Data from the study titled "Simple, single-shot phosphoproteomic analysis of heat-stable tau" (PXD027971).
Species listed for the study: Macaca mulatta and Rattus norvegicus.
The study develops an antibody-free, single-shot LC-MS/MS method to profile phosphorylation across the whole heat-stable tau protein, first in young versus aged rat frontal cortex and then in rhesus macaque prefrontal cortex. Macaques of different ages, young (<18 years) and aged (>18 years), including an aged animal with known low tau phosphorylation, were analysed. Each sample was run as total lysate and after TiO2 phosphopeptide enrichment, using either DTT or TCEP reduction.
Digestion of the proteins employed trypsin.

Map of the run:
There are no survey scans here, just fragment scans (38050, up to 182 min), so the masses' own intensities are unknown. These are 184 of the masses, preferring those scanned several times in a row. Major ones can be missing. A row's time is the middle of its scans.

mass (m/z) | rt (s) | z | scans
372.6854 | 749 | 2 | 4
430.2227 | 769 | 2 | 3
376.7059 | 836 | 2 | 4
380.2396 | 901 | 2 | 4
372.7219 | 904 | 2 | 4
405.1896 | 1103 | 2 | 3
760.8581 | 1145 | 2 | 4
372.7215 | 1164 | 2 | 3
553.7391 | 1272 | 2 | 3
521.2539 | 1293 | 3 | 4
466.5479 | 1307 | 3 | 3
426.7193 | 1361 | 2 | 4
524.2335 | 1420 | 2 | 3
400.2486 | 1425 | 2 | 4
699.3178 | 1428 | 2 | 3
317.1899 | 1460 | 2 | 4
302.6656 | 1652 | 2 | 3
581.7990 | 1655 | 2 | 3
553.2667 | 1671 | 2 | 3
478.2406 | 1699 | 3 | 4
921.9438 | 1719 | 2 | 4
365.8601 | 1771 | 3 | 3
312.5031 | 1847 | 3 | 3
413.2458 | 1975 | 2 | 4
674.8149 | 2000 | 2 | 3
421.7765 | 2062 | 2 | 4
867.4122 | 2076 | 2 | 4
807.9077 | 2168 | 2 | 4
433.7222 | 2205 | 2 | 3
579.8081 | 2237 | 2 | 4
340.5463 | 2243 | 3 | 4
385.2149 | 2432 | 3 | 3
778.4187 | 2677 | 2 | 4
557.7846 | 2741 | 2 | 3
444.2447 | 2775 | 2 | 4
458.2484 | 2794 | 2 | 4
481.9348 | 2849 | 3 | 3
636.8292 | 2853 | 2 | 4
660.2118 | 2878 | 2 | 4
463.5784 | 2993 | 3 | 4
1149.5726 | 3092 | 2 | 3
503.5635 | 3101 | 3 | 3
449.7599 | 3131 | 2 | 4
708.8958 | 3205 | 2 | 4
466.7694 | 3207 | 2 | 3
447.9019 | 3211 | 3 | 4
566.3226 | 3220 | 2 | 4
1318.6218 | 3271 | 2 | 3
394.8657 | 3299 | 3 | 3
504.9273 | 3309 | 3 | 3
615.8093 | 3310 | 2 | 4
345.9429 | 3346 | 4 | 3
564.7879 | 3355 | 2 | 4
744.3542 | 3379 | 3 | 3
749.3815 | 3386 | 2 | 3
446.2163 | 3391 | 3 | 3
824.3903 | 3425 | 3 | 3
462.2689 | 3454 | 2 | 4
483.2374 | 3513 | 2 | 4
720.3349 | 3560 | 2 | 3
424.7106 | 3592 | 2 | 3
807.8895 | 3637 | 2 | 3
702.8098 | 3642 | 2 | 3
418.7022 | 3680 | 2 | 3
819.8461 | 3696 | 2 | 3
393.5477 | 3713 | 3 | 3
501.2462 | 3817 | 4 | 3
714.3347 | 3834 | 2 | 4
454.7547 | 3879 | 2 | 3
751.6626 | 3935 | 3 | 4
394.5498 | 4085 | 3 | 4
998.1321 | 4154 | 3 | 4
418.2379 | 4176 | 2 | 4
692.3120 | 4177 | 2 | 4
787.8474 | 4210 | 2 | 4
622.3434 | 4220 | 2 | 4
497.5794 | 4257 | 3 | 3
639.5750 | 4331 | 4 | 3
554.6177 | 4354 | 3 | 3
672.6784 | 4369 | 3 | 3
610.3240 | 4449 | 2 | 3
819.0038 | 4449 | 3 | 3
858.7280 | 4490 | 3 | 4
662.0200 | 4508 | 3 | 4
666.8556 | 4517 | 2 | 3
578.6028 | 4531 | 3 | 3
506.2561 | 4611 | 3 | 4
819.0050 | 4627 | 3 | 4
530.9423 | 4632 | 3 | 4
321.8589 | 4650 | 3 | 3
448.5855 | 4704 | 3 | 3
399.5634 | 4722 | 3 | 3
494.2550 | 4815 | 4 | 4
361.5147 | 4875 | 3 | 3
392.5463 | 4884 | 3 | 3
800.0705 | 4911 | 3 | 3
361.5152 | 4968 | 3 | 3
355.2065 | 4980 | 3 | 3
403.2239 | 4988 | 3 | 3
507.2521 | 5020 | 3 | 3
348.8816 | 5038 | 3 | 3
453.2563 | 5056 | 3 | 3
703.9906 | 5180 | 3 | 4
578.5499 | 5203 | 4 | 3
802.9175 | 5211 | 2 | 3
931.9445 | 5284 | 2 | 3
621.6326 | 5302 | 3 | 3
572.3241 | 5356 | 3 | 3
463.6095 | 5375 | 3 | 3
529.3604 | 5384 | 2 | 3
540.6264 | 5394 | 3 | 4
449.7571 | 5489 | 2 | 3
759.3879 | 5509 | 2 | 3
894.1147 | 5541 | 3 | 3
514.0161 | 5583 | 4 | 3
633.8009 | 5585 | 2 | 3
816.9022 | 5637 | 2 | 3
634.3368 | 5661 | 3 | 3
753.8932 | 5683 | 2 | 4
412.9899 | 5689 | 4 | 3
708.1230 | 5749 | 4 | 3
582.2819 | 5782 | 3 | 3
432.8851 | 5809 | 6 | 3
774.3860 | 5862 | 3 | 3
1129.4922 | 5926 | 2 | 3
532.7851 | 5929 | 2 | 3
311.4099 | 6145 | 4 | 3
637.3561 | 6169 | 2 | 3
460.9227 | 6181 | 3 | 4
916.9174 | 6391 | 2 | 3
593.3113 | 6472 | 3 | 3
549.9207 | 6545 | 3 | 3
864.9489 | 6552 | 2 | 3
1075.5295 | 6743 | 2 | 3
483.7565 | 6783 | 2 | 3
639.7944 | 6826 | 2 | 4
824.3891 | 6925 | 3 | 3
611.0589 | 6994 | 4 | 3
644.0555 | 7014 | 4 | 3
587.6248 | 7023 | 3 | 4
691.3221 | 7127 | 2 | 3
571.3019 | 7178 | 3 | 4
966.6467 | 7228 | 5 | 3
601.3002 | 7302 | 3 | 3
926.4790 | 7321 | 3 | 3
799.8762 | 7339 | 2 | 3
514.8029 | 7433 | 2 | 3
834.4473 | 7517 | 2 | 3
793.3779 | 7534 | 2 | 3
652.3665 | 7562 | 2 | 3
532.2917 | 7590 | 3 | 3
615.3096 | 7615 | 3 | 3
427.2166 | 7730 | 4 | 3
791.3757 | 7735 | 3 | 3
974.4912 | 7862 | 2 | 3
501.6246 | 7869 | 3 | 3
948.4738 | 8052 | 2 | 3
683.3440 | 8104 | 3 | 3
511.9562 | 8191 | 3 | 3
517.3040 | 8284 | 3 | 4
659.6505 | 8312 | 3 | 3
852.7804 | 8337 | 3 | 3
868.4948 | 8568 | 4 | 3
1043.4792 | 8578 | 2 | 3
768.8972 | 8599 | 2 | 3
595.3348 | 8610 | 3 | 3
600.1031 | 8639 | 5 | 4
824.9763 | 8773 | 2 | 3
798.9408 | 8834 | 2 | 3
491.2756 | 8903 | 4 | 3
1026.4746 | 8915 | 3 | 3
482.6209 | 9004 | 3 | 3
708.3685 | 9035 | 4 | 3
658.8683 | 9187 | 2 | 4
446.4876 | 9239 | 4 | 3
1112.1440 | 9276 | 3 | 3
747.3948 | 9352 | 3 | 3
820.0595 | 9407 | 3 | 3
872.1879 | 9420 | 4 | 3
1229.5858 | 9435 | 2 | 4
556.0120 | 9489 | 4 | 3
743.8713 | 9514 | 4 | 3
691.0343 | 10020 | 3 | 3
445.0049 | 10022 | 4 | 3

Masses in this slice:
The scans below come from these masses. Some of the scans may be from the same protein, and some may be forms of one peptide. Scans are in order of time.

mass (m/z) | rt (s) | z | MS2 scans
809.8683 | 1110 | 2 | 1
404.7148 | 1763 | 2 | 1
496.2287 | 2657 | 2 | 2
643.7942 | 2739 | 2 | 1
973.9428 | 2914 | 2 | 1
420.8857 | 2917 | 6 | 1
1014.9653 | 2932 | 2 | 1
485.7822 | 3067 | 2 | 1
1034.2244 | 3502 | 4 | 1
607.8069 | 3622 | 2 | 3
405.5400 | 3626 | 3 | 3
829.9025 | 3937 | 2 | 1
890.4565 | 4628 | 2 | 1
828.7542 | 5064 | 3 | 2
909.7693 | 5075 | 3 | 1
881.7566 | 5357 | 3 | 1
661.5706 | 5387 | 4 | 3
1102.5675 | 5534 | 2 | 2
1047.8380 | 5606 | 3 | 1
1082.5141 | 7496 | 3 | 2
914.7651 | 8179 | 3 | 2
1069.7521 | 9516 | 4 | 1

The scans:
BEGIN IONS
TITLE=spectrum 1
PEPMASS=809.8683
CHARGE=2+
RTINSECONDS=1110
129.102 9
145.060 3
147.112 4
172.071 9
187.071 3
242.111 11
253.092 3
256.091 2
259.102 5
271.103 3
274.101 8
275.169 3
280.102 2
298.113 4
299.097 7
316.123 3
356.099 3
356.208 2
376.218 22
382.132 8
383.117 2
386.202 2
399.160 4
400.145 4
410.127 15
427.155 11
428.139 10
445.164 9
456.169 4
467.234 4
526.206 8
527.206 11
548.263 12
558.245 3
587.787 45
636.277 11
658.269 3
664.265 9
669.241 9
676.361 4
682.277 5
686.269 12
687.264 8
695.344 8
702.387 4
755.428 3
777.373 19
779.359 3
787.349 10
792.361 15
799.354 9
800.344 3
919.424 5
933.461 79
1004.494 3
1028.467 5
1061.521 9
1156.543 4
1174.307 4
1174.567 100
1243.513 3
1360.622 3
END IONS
Possible sequences:
1) GNSGEP(+15.99)GAP(+15.99)GSKGDTGAK (more likely than not)
From: Collagen alpha-1(I) chain preproprotein (COL1A1, F7BJV7), if the peptide is right
Assigned peaks: y1 (147.112); y3 (275.169); y4 (376.218); y6 (548.263); y7 (676.361); y10 (933.461); y10++ (467.234); y11 (1004.494); y12 (1061.521); y13 (1174.567); y13++ (587.787); y15 (1360.622); b2 (172.071); b3 (259.102); b4 (316.123); b5 (445.164); b8 (686.269); b14 (1243.513); y1-H2O (129.102); y13-H2O (1156.543); b4-H2O (298.113); b4-NH3 (299.097); b5-H2O (427.155); b5-NH3 (428.139); b8-NH3 (669.241); b15-NH3++ (664.265); int(SG) (145.060); int(GE) (187.071); int(P(+15.99)GA) (242.111); int(SGE-H2O) (256.091); int(SGE) (274.101); int(P(+15.99)GSK) (386.202); int(P(+15.99)GSKGD) (558.245)

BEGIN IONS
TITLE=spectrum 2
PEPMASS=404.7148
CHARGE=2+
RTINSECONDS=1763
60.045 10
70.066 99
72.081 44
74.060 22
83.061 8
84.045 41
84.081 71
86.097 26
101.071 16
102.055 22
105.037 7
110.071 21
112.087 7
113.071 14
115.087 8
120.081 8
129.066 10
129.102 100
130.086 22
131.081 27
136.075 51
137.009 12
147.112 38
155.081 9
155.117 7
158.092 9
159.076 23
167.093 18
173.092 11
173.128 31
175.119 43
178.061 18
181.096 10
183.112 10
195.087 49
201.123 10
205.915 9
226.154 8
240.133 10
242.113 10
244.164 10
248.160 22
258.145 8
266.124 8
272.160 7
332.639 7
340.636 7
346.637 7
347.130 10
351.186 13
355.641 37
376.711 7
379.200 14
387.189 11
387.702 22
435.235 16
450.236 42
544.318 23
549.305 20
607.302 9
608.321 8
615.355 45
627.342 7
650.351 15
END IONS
Possible sequences:
1) ASTVAMTK (almost certain)
From: Golgin A3 (EGK_04383, G7N6J1)
Assigned peaks: y1 (147.112); y2 (248.160); y3 (379.200); y4 (450.236); y5 (549.305); y6 (650.351); b2 (159.076); y1-H2O (129.102); y1-NH3 (130.086); b3-H2O (242.113); a2 (131.081); int(TVA) (272.160); imm S (60.045); imm V (72.081); imm T (74.060); imm K-NH3 (84.081)

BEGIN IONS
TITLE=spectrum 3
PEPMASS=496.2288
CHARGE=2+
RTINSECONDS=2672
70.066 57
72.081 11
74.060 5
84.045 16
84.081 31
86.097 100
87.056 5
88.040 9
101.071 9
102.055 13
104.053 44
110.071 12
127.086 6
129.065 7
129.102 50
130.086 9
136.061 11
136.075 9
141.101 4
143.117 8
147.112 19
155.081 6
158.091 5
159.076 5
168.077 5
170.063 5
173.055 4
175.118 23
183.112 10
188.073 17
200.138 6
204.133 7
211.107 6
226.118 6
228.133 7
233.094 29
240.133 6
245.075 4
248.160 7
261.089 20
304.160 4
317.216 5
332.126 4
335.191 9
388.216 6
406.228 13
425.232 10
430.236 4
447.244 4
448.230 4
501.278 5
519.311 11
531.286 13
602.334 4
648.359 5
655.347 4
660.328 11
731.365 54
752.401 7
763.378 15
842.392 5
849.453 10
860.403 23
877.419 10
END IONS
Possible sequences:
1) MEAENLER (almost certain)
From: Laminin subunit gamma-1 (LAMC1, F6WVB2)
Assigned peaks: y1 (175.118); y2 (304.160); y4 (531.286); y5 (660.328); y6 (731.365); y7 (860.403); b2 (261.089); b3 (332.126); y1-NH3 (158.091); y7-H2O (842.392); a2 (233.094); imm E-H2O (84.045); imm L/I (86.097); imm N (87.056); imm E (102.055); imm M (104.053)

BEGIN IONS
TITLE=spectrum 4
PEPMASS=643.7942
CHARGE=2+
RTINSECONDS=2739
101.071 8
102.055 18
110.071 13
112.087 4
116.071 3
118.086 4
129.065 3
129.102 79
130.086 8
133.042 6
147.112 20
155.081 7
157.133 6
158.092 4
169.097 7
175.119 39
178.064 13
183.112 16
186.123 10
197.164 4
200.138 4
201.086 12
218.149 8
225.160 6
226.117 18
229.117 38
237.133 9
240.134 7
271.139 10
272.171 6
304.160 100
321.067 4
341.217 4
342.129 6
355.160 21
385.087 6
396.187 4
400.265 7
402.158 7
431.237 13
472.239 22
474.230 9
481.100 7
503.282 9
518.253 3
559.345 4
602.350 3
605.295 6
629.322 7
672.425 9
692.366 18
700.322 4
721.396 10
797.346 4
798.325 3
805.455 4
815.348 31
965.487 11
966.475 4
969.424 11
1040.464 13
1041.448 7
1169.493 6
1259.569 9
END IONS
Possible sequences:
1) NKGSSPEDPGAEV (almost certain)
From: U5 small nuclear ribonucleoprotein TSSC4 (TSSC4, F6Q7U7)
Assigned peaks: y1 (118.086); y5 (472.239); b5 (474.230); b7 (700.322); b8 (815.348); b10 (969.424); b11 (1040.464); b12 (1169.493); y2-H2O (229.117); b2-NH3 (226.117); b8-H2O (797.346); b8-NH3 (798.325); a3 (272.171); int(PED) (342.129); int(PGAE) (355.160); imm E (102.055)

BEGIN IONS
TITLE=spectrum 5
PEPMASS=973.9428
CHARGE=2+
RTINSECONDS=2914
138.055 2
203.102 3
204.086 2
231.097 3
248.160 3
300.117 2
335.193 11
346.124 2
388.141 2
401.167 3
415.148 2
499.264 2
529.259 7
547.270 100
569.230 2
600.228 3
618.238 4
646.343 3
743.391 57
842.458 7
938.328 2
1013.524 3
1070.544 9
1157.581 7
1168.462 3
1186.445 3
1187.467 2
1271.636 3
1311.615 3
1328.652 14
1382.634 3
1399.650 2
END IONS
Possible sequences:
1) TEDSNAGNSGGNVPVPDSTK picked at isotope +1 (almost certain)
From: Golgin A3 (EGK_04383, G7N6J1)
Assigned peaks: y2 (248.160); y3 (335.193); y5 (547.270); y6 (646.343); y7 (743.391); y8 (842.458); y10 (1013.524); y11 (1070.544); y12 (1157.581); y13 (1271.636); y14 (1328.652); b2 (231.097); b3 (346.124); b6 (618.238); y5-H2O (529.259); y14-NH3 (1311.615); y15-NH3 (1382.634); b4-H2O (415.148); b6-H2O (600.228); b13-NH3 (1186.445); a2 (203.102); int(PDS) (300.117); int(PDST) (401.167)

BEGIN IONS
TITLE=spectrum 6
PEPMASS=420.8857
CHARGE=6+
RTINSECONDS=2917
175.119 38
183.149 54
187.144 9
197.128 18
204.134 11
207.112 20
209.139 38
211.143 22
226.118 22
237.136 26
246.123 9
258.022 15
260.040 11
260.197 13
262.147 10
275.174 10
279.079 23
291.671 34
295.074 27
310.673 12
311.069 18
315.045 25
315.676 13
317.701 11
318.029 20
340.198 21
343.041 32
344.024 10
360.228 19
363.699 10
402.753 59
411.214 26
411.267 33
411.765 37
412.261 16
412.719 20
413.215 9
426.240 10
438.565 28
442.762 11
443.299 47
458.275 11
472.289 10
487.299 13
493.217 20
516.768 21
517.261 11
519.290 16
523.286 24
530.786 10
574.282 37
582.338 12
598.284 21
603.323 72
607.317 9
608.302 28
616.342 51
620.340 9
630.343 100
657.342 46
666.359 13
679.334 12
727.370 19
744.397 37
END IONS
Possible sequences: no confident match

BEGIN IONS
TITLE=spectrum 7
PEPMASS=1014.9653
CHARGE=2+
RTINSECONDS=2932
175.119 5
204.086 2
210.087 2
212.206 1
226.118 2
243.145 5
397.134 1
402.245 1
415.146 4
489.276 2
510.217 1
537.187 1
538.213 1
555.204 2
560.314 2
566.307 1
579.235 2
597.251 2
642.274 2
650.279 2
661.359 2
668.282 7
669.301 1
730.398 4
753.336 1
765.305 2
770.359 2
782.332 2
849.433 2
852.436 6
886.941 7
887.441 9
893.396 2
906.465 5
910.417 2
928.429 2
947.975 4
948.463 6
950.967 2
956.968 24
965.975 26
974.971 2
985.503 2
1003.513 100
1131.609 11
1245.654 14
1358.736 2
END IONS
Possible sequences:
1) ASS(+79.97)EDTLNKPGSTTASGVAR (highly likely)
2) AS(+79.97)SEDTLNKPGSTTASGVAR (less likely)
From: Sperm antigen with calponin homology and coiled-coil domains 1 (SPECC1, F6YFS0)
Assigned peaks, assuming the first: y1 (175.119); y4 (402.245); y5 (489.276); y6 (560.314); y7 (661.359); y9 (849.433); y10 (906.465); y11 (1003.513); y12 (1131.609); y12++ (566.307); y13 (1245.654); y14 (1358.736); y15++ (730.398); y17++ (852.436); y11-H2O (985.503); y18-H3PO4++ (886.941); b9-H3PO4 (928.429); precursor-H3PO4++ (965.975); int(NK) (243.145); y18-H3PO4++ 13C (887.441)

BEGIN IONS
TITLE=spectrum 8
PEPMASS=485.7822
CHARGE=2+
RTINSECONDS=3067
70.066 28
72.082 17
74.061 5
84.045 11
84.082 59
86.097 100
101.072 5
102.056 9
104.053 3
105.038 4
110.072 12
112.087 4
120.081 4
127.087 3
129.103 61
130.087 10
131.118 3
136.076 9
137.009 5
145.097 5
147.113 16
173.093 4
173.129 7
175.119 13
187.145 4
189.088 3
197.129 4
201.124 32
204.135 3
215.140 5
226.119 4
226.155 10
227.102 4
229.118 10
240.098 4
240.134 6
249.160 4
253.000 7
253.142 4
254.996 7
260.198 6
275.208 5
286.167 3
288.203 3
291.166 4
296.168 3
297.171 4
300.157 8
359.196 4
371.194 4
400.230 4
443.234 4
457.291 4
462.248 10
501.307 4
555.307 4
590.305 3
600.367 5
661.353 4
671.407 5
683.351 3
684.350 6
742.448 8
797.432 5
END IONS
Possible sequences:
1) DLAAIPKDK (about even)
Assigned peaks: y1 (147.113); y5 (600.367); y6 (671.407); y7 (742.448); b2 (229.118); b3 (300.157); b4 (371.194); y1-H2O (129.103); y1-NH3 (130.087); a2 (201.124); imm P (70.066); imm K-NH3 (84.082); imm L/I (86.097)

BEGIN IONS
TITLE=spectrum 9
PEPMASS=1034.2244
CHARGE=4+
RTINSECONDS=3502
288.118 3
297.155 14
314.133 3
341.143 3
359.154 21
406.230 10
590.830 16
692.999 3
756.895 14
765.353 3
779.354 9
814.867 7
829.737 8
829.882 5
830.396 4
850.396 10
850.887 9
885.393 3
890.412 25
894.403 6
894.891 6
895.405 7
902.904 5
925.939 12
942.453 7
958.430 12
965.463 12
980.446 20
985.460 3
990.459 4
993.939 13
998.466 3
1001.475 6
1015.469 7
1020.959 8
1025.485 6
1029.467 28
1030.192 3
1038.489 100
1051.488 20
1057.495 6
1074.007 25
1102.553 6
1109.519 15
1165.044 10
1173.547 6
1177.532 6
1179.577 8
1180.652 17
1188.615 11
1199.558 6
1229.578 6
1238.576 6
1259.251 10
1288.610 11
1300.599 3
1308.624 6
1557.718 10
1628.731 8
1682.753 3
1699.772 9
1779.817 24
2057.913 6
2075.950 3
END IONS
Possible sequences: no reliable match

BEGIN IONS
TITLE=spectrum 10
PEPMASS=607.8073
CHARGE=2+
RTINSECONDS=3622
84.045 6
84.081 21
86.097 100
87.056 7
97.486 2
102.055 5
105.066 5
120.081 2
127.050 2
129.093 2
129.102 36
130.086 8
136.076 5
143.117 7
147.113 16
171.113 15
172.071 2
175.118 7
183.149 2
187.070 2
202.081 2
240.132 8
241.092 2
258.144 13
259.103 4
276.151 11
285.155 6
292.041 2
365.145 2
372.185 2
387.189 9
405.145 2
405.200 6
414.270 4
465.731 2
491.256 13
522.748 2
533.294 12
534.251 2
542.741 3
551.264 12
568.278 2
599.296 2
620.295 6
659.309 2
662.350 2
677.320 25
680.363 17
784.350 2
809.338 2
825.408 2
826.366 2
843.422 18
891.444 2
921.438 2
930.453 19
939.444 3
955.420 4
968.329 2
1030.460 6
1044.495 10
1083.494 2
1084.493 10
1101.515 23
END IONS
Possible sequences:
1) IGNSYFKEEK (almost certain)
From: Stress-induced-phosphoprotein 1 (STIP1, H9FP55)
Assigned peaks: y1 (147.113); y2 (276.151); y3 (405.200); y4 (533.294); y5 (680.363); y6 (843.422); y7 (930.453); y7++ (465.731); y8 (1044.495); y8++ (522.748); y9 (1101.515); y9++ (551.264); b2 (171.113); b3 (285.155); b4 (372.185); b8 (939.444); y1-H2O (129.102); y1-NH3 (130.086); y2-H2O (258.144); y3-H2O (387.189); y5-H2O (662.350); y6-H2O (825.408); y9-H2O (1083.494); y9-NH3 (1084.493); y9-NH3++ (542.741); b8-H2O (921.438); a2 (143.117); precursor-NH3++ (599.296); int(GN) (172.071); int(NS) (202.081); int(GNS-H2O) (241.092); int(GNS) (259.103); int(NSY) (365.145); int(FKEE) (534.251); int(YFKE) (568.278); imm E-H2O (84.045); imm K-NH3 (84.081); imm L/I (86.097); imm N (87.056); imm E (102.055); imm F (120.081); imm Y (136.076)

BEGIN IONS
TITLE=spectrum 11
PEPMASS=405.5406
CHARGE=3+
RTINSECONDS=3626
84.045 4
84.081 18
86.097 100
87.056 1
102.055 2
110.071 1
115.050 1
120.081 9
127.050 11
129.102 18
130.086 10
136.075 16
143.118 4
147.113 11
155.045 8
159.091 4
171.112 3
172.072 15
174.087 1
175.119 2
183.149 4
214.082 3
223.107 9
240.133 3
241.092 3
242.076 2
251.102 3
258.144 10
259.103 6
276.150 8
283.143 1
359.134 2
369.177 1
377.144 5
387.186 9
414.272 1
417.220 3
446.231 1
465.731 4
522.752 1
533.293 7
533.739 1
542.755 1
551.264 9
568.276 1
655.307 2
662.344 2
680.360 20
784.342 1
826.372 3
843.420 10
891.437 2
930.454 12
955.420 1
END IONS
Same neutral mass as scan 10, in a different charge state and at about the same time. Recurring here: scan 10's y1, y4, y5, y6, y7, y7++, y8++ and y9++.
Possible sequences:
1) IGNSYFKEEK (almost certain)
From: Stress-induced-phosphoprotein 1 (STIP1, H9FP55)
Assigned peaks: y1 (147.113); y4 (533.293); y5 (680.360); y6 (843.420); y7 (930.454); y7++ (465.731); y8++ (522.752); y9++ (551.264); b2 (171.112); y1-H2O (129.102); y1-NH3 (130.086); y2-H2O (258.144); y3-H2O (387.186); y5-H2O (662.344); y9-NH3++ (542.755); a2 (143.118); int(GN) (172.072); int(SY-CO) (223.107); int(GNS-H2O) (241.092); int(SY) (251.102); int(GNS) (259.103); int(YFKE) (568.276); imm E-H2O (84.045); imm K-NH3 (84.081); imm L/I (86.097); imm N (87.056); imm E (102.055); imm F (120.081); imm Y (136.075)

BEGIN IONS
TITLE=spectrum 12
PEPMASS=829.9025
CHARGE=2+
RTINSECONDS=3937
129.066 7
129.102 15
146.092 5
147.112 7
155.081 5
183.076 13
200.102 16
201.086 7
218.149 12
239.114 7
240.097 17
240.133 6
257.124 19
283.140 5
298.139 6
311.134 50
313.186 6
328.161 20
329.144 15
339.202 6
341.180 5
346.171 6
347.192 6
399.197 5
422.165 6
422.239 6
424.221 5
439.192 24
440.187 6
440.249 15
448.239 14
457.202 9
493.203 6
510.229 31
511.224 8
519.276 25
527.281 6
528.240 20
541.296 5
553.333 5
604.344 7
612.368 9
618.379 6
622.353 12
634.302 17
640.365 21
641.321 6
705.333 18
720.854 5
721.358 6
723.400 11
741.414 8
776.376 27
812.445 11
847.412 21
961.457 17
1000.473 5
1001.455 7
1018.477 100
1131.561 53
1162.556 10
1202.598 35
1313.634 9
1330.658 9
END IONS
Possible sequences:
1) EAQQALGNAAADATEAK (almost certain)
From: Laminin subunit gamma-1 (LAMC1, F6WVB2)
Assigned peaks: y1 (147.112); y2 (218.149); y3 (347.192); y4 (448.239); y5 (519.276); y6 (634.302); y7 (705.333); y8 (776.376); y9 (847.412); y10 (961.457); y11 (1018.477); y12 (1131.561); y13 (1202.598); y14 (1330.658); b2 (201.086); b3 (329.144); b4 (457.202); b5 (528.240); b6 (641.321); y1-H2O (129.102); y11-H2O (1000.473); y11-NH3 (1001.455); y14-NH3 (1313.634); y15-H2O++ (720.854); b2-H2O (183.076); b3-H2O (311.134); b4-H2O (439.192); b5-H2O (510.229); int(AQ) (200.102); int(QQ) (257.124); int(QAL) (313.186); int(AQQ) (328.161); int(AQQA) (399.197); y15-H2O++ 13C (721.358)

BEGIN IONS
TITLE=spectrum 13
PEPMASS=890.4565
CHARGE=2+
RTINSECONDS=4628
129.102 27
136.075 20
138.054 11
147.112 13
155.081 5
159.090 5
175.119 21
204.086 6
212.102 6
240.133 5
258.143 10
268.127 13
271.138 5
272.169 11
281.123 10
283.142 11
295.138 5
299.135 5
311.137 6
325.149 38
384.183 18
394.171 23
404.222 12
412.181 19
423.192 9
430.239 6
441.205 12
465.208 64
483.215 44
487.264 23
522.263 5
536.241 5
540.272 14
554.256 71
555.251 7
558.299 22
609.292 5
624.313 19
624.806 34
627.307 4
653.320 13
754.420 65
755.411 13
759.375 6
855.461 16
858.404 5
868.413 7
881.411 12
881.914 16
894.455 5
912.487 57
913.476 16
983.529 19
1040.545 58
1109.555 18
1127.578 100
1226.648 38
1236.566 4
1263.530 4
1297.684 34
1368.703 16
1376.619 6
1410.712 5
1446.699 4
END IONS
Possible sequences:
1) (+42.01)-AGPGSAAVSGAGTPVAGPTGR (almost certain)
From: SNARE-associated protein Snapin (SNAPIN, F7HGD6)
Assigned peaks: y1 (175.119); y4 (430.239); y5 (487.264); y6 (558.299); y8 (754.420); y9 (855.461); y10 (912.487); y11 (983.529); y12 (1040.545); y13 (1127.578); y14 (1226.648); y15 (1297.684); y16 (1368.703); b3 (268.127); b4 (325.149); b5 (412.181); b6 (483.215); b7 (554.256); b8 (653.320); b11 (868.413); y13-H2O (1109.555); b5-H2O (394.171); b6-H2O (465.208); b7-H2O (536.241); a3 (240.133); a5 (384.183); int(GP) (155.081); int(GPG) (212.102); int(AVS) (258.143); int(GPGS) (299.135)

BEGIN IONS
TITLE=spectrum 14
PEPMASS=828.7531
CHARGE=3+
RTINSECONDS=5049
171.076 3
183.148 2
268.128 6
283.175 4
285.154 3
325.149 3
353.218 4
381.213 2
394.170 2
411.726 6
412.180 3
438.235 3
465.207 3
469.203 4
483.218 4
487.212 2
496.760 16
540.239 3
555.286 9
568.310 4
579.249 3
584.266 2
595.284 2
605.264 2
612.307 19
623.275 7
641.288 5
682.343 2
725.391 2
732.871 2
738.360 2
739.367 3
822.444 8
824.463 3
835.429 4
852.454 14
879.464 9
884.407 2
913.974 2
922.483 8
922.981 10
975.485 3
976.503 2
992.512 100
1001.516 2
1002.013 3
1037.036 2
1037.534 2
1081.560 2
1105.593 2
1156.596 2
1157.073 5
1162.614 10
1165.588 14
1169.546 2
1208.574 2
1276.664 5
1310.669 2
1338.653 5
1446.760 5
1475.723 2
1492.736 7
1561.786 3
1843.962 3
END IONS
Possible sequences:
1) GPP(+15.99)GSAGTPGKDGLNGLP(+15.99)GPIGP(+15.99)P(+15.99)GPR (less likely)
2) GPP(+15.99)GSAGTPGKDGLNGLP(+15.99)GPIGPP(+15.99)GP(+15.99)R (less likely)
From: Collagen alpha-1(I) chain preproprotein (COL1A1, F7BJV7), if the peptide is right
Assigned peaks, assuming the first: y5 (555.286); y6 (612.307); y7 (725.391); y8 (822.444); y8++ (411.726); y9 (879.464); y10 (992.512); y10++ (496.760); y11 (1105.593); y12 (1162.614); y13 (1276.664); y15 (1446.760); y16 (1561.786); y19 (1843.962); y19++ (922.483); y21++ (1001.516); y22++ (1037.036); y25++ (1165.588); b3 (268.128); b4 (325.149); b5 (412.180); b6 (483.218); b7 (540.239); b8 (641.288); b17 (1492.736); y6-NH3 (595.284); y10-NH3 (975.485); y19-NH3++ (913.974); y25-NH3++ (1157.073); b5-H2O (394.170); b6-H2O (465.207); b8-H2O (623.275); b17-NH3++ (738.360); int(P(+15.99)G) (171.076); int(PGK) (283.175); int(GLN) (285.154); int(LP(+15.99)GP) (381.213); int(P(+15.99)GPIG) (438.235); int(P(+15.99)GSAGT) (487.212); int(PGKDGL) (568.310); y19++ 13C (922.981); y21++ 13C (1002.013); y22++ 13C (1037.534)

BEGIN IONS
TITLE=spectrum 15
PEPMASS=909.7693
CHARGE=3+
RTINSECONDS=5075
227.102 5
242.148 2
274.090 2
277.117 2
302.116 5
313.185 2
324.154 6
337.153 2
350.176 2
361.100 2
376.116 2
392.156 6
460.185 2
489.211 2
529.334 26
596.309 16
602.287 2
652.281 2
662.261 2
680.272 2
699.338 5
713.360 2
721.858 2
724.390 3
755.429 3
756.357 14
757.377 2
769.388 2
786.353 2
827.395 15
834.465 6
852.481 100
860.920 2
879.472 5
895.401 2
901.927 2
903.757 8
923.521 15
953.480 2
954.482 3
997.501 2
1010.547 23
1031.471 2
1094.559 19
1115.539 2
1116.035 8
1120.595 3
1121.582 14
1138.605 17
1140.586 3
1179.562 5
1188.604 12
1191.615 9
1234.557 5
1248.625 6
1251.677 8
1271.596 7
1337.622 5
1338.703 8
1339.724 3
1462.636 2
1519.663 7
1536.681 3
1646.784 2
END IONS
Possible sequences:
1) QGPSGASGERGPPGPM(+15.99)GPPGLAGPPGESGR (highly likely)
From: Collagen alpha-1(I) chain preproprotein (COL1A1, F7BJV7)
Assigned peaks: y6 (602.287); y7 (699.338); y7++ (350.176); y8 (756.357); y9 (827.395); y11 (997.501); y12 (1094.559); y13 (1191.615); y13++ (596.309); y14 (1248.625); y18 (1646.784); y24++ (1115.539); y26++ (1179.562); y28++ (1271.596); b17 (1536.681); b16-NH3 (1462.636); b17-NH3 (1519.663); precursor-H2O+++ (903.757); int(GLA) (242.148); int(GPM(+15.99)) (302.116)

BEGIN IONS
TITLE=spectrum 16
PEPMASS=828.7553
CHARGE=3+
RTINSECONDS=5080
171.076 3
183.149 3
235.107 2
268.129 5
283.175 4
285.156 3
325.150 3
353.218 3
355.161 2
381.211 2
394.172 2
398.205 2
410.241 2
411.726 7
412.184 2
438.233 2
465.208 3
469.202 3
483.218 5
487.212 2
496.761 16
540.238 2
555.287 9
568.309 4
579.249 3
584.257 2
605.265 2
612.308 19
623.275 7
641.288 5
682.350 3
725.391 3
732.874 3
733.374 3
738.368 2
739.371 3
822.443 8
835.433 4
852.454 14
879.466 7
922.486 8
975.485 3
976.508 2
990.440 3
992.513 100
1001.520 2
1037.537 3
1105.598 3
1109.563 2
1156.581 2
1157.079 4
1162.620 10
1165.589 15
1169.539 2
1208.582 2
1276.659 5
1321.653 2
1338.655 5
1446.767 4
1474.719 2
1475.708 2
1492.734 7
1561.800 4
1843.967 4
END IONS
Possible sequences:
1) GPP(+15.99)GSAGTPGKDGLNGLP(+15.99)GPIGP(+15.99)P(+15.99)GPR (less likely)
2) GPP(+15.99)GSAGTPGKDGLNGLP(+15.99)GPIGPP(+15.99)GP(+15.99)R (less likely)
From: Collagen alpha-1(I) chain preproprotein (COL1A1, F7BJV7), if the peptide is right
Assigned peaks, assuming the first: y5 (555.287); y6 (612.308); y7 (725.391); y8 (822.443); y8++ (411.726); y9 (879.466); y10 (992.513); y10++ (496.761); y11 (1105.598); y12 (1162.620); y13 (1276.659); y15 (1446.767); y16 (1561.800); y19 (1843.967); y19++ (922.486); y21++ (1001.520); y25++ (1165.589); b3 (268.129); b4 (325.150); b5 (412.184); b6 (483.218); b7 (540.238); b8 (641.288); b14 (1208.582); b17 (1492.734); y10-NH3 (975.485); y25-H2O++ (1156.581); y25-NH3++ (1157.079); b5-H2O (394.172); b6-H2O (465.208); b8-H2O (623.275); b17-H2O (1474.719); b17-NH3 (1475.708); int(P(+15.99)G) (171.076); int(PGK) (283.175); int(GLN) (285.156); int(PP(+15.99)GS) (355.161); int(LP(+15.99)GP) (381.211); int(PGKD) (398.205); int(P(+15.99)GPIG) (438.233); int(P(+15.99)GSAGT) (487.212); int(PGKDGL) (568.309)

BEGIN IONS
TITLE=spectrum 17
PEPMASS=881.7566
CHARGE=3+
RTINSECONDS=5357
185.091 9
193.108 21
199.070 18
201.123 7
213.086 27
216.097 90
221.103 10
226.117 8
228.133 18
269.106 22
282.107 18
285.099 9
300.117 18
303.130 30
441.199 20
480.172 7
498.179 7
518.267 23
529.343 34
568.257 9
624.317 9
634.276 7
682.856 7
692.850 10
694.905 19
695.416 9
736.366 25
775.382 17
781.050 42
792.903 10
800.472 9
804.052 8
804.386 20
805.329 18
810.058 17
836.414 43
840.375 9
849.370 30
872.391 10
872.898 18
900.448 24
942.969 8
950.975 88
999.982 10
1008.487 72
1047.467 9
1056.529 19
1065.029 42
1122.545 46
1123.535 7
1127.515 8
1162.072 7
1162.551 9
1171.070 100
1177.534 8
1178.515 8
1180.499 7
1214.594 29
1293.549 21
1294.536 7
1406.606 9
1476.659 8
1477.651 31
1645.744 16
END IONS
Possible sequences:
1) TNSPDLDTQSLSHSSGTDRDLLQR (almost certain)
From: Actin-binding LIM protein 2 (ABLIM2, H9G0T0)
Assigned peaks: y4 (529.343); y6 (800.472); y11++ (624.317); y12++ (692.850); y13++ (736.366); y14++ (792.903); y15++ (836.414); y16++ (900.448); y17++ (950.975); y18++ (1008.487); y19++ (1065.029); y20++ (1122.545); y21+++ (781.050); y22++ (1214.594); y22+++ (810.058); b2 (216.097); b3 (303.130); y9-NH3 (1056.529); y18-NH3++ (999.982); y21-H2O++ (1162.072); b2-NH3 (199.070); b5-NH3 (498.179); int(SP) (185.091); int(SL) (201.123); int(PD) (213.086); int(SPD-H2O) (282.107); int(SPD) (300.117); int(PDLD) (441.199)

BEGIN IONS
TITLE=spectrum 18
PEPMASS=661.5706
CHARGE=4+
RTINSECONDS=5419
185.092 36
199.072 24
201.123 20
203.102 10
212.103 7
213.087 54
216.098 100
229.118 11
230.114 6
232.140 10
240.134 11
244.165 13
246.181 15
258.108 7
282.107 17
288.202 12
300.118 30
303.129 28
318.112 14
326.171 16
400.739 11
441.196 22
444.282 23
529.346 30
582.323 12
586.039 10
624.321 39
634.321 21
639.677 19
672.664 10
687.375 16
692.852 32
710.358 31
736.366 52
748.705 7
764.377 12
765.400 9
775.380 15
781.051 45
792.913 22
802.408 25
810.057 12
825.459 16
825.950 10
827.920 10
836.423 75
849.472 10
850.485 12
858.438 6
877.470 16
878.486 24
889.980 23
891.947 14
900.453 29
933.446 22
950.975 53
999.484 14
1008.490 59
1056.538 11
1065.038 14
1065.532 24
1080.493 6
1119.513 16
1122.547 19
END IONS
The same neutral mass as scan 17, at another charge. The peaks in common include that scan's y15++, y16++, y17++, y18++, y19++, y20++, y21+++ and y22+++.
Possible sequences:
1) TNSPDLDTQSLSHSSGTDRDLLQR (almost certain)
From: Actin-binding LIM protein 2 (ABLIM2, H9G0T0)
Assigned peaks: y4 (529.346); y6++ (400.739); y11++ (624.321); y12++ (692.852); y13++ (736.366); y14++ (792.913); y15++ (836.423); y16++ (900.453); y17++ (950.975); y17+++ (634.321); y18++ (1008.490); y18+++ (672.664); y19++ (1065.038); y19+++ (710.358); y20++ (1122.547); y20+++ (748.705); y21+++ (781.051); y21++++ (586.039); y22+++ (810.057); b2 (216.098); b3 (303.129); y9-NH3 (1056.538); y16-NH3++ (891.947); y18-H2O++ (999.484); b2-NH3 (199.072); int(SP) (185.092); int(SL) (201.123); int(TQ-H2O) (212.103); int(PD) (213.087); int(DL) (229.118); int(TQ) (230.114); int(SPD-H2O) (282.107); int(SPD) (300.118); int(PDL) (326.171); int(PDLD) (441.196); y19++ 13C (1065.532)

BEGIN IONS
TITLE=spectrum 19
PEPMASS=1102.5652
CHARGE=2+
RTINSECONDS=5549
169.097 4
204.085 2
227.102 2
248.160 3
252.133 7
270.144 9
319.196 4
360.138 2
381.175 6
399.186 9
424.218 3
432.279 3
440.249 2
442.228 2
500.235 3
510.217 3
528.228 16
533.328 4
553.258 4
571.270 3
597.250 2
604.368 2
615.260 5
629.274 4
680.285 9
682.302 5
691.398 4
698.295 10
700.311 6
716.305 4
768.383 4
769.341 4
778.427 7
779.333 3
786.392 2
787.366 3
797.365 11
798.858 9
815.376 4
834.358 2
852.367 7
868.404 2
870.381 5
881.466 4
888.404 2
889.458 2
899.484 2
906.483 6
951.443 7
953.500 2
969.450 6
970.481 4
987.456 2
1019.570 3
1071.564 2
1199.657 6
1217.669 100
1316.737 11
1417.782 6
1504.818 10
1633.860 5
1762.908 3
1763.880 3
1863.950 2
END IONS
Possible sequences:
1) ATPATEESTVPTIQSSATLATK (almost certain)
From: CaM kinase-like vesicle-associated protein (CAMKV, H9FZN0)
Assigned peaks: y2 (248.160); y3 (319.196); y4 (432.279); y5 (533.328); y6 (604.368); y7 (691.398); y8 (778.427); y9 (906.483); y10 (1019.570); y12 (1217.669); y13 (1316.737); y14 (1417.782); y15 (1504.818); y16 (1633.860); y17 (1762.908); y18 (1863.950); b3 (270.144); b5 (442.228); b6 (571.270); b7 (700.311); b10 (987.456); y9-NH3 (889.458); y12-H2O (1199.657); b3-H2O (252.133); b5-H2O (424.218); b6-H2O (553.258); b7-H2O (682.302); b8-H2O (769.341); b9-H2O (870.381); b10-H2O (969.450); int(PA) (169.097); int(TEE) (360.138); int(PATE) (399.186); int(PTIQ) (440.249); int(PATEE) (528.228); int(PATEES) (615.260)

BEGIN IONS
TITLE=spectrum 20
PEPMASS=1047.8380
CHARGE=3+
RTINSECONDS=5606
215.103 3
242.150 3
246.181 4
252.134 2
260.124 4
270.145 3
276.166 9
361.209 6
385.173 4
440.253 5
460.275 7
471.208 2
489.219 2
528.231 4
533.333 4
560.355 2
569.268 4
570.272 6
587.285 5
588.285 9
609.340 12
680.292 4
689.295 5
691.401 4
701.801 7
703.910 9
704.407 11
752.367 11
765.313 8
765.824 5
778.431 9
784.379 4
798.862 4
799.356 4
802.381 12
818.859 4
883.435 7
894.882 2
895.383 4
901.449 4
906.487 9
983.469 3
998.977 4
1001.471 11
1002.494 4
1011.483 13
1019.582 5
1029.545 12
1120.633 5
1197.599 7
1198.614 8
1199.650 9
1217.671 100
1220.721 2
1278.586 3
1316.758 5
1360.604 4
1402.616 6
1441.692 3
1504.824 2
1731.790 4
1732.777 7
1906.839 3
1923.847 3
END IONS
Possible sequences:
1) SATPATDGRAT(+79.97)PATEESTVPTIQSSATLATK picked at isotope +1 (about even)
2) SATPATDGRATPAT(+79.97)EESTVPTIQSSATLATK picked at isotope +1 (less likely)
3) SATPAT(+79.97)DGRATPATEESTVPTIQSSATLATK picked at isotope +1 (less likely)
4) S(+79.97)ATPATDGRATPATEESTVPTIQSSATLATK picked at isotope +1 (less likely)
From: CaM kinase-like vesicle-associated protein (CAMKV, H9FZN0), if the peptide is right
Assigned peaks, assuming the first: y5 (533.333); y7 (691.401); y8 (778.431); y9 (906.487); y10 (1019.582); y11 (1120.633); y12 (1217.671); y12++ (609.340); y13 (1316.758); y15 (1504.824); b3 (260.124); b16++ (818.859); b19 (1923.847); y12-H2O (1199.650); b11-H3PO4 (1011.483); b14-H2O (1360.604); b19-NH3 (1906.839); int(IQ) (242.150); int(ATP-H2O) (252.134); int(ATP) (270.145); int(PATD) (385.173); int(PTIQ) (440.253); int(PATEE) (528.231)

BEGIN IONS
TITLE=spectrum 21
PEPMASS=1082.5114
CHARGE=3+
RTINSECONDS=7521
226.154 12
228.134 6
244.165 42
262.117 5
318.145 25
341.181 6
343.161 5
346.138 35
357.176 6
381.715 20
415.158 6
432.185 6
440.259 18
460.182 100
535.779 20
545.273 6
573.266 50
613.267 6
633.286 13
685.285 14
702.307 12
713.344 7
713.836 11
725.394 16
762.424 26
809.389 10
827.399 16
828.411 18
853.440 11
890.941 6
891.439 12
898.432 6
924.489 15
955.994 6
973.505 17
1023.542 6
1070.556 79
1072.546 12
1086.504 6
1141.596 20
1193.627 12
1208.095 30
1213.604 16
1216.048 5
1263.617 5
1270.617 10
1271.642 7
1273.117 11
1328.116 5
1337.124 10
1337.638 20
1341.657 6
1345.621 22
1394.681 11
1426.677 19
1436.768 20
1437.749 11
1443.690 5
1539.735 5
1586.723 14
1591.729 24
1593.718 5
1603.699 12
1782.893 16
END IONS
Possible sequences: not identified

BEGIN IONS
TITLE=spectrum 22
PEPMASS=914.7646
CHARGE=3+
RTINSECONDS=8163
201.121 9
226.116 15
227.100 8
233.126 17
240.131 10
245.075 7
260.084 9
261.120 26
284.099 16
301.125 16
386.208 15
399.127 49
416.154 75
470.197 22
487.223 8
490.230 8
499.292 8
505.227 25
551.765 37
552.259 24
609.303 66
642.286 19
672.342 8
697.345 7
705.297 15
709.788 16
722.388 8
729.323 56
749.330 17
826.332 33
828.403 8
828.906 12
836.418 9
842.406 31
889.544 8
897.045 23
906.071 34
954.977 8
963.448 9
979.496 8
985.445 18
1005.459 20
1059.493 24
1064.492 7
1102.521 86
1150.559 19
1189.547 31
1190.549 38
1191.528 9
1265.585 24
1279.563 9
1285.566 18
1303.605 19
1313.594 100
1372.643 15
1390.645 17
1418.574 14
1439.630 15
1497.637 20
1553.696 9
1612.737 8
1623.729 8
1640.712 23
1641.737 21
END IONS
Possible sequences:
1) AIYDIDRPDMISYSPYISHSAGDR (almost certain)
From: Actin-binding LIM protein 2 (ABLIM2, H9G0T0)
Assigned peaks: y5 (505.227); y6 (642.286); y7 (729.323); y8 (842.406); y9 (1005.459); y10 (1102.521); y10++ (551.765); y11 (1189.547); y13 (1439.630); y22++ (1279.563); b9 (1059.493); b10 (1190.549); b11 (1303.605); b12 (1390.645); b13 (1553.696); b14 (1640.712); y5-H2O (487.223); b12-H2O (1372.643); b14-NH3 (1623.729); a14 (1612.737)

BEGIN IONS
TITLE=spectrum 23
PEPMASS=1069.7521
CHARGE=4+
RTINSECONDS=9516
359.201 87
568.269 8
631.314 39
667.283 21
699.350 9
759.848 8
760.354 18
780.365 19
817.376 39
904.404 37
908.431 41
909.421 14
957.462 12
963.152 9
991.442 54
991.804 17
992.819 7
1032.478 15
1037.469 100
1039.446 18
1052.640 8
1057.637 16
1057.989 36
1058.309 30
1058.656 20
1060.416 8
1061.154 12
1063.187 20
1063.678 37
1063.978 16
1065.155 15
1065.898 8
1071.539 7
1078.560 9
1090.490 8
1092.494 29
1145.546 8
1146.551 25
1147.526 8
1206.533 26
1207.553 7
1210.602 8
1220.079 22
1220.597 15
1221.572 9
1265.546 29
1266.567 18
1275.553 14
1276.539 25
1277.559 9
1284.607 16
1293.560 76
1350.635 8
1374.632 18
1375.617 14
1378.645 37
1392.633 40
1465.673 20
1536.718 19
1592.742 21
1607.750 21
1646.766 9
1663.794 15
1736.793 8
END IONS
Possible sequences:
1) RMYTDIQEPMLSAAQEQFGGNPFASLVSNTSSGEGSQPSR picked at isotope +1 (highly likely)
2) RMYTDIQEPMLSAAQEQFGGN(+0.98)PFASLVSNTSSGEGSQPSR (less likely)
From: Ubiquilin 1 (UBQLN1, G7NGE8)
Assigned peaks, assuming the first: y3 (359.201); y6 (631.314); y7 (760.354); y8 (817.376); y9 (904.404); y10 (991.442); y11 (1092.494); y12 (1206.533); y13 (1293.560); y14 (1392.633); y16 (1592.742); y17 (1663.794); b5 (667.283); b6 (780.365); b7 (908.431); b8 (1037.469); b10 (1265.546); b11 (1378.645); b12 (1465.673); b13 (1536.718); b14 (1607.750); y13-H2O (1275.553); y13-NH3 (1276.539); y14-H2O (1374.632); y14-NH3 (1375.617); y17-NH3 (1646.766); b13-H2O++ (759.848); b19-NH3++ (1090.490)

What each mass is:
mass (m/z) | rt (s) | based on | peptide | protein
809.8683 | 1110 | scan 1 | GNSGEP(+15.99)GAP(+15.99)GSKGDTGAK (uncertain) | COL1A1, if the peptide is right
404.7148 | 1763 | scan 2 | ASTVAMTK | Golgin A3 (G7N6J1)
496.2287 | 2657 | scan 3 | MEAENLER | LAMC1
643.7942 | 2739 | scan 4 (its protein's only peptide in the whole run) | NKGSSPEDPGAEV | TSSC4 (rests on one peptide)
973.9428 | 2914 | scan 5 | TEDSNAGNSGGNVPVPDSTK picked at isotope +1 | Golgin A3 (G7N6J1)
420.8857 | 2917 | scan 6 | unknown | -
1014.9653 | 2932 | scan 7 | ASS(+79.97)EDTLNKPGSTTASGVAR (site uncertain) | SPECC1
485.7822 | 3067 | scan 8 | DLAAIPKDK (only a guess) | -
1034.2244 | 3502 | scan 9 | unknown | -
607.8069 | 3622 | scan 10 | IGNSYFKEEK | STIP1
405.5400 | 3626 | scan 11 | IGNSYFKEEK | STIP1
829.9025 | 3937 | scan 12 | EAQQALGNAAADATEAK | LAMC1
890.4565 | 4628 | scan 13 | (+42.01)-AGPGSAAVSGAGTPVAGPTGR | SNAPIN
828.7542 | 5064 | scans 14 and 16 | GPP(+15.99)GSAGTPGKDGLNGLP(+15.99)GPIGP(+15.99)P(+15.99)GPR (only a guess) | COL1A1, if the peptide is right
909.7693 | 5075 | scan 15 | QGPSGASGERGPPGPM(+15.99)GPPGLAGPPGESGR | COL1A1
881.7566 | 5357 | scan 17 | TNSPDLDTQSLSHSSGTDRDLLQR | ABLIM2
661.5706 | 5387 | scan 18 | TNSPDLDTQSLSHSSGTDRDLLQR | ABLIM2
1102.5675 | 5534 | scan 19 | ATPATEESTVPTIQSSATLATK | CAMKV
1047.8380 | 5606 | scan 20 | SATPATDGRAT(+79.97)PATEESTVPTIQSSATLATK picked at isotope +1 (only a guess) | CAMKV, if the peptide is right
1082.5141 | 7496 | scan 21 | unknown | -
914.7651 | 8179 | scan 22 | AIYDIDRPDMISYSPYISHSAGDR | ABLIM2
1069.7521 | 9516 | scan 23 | RMYTDIQEPMLSAAQEQFGGNPFASLVSNTSSGEGSQPSR picked at isotope +1 | UBQLN1

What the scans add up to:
- Scans 2 and 5: 2 peptides of Golgin A3 (EGK_04383, G7N6J1). These scans cover residues 201-208 and 251-270 of its 1498 residues.
- Scans 3 and 12: 2 peptides of Laminin subunit gamma-1 (LAMC1, F6WVB2). These scans cover residues 1290-1297 and 1406-1422 of its 1608 residues.
- Scans 17, 18 and 22: 2 peptides of Actin-binding LIM protein 2 (ABLIM2, H9G0T0). These scans cover residues 321-344 and 519-542 of its 617 residues.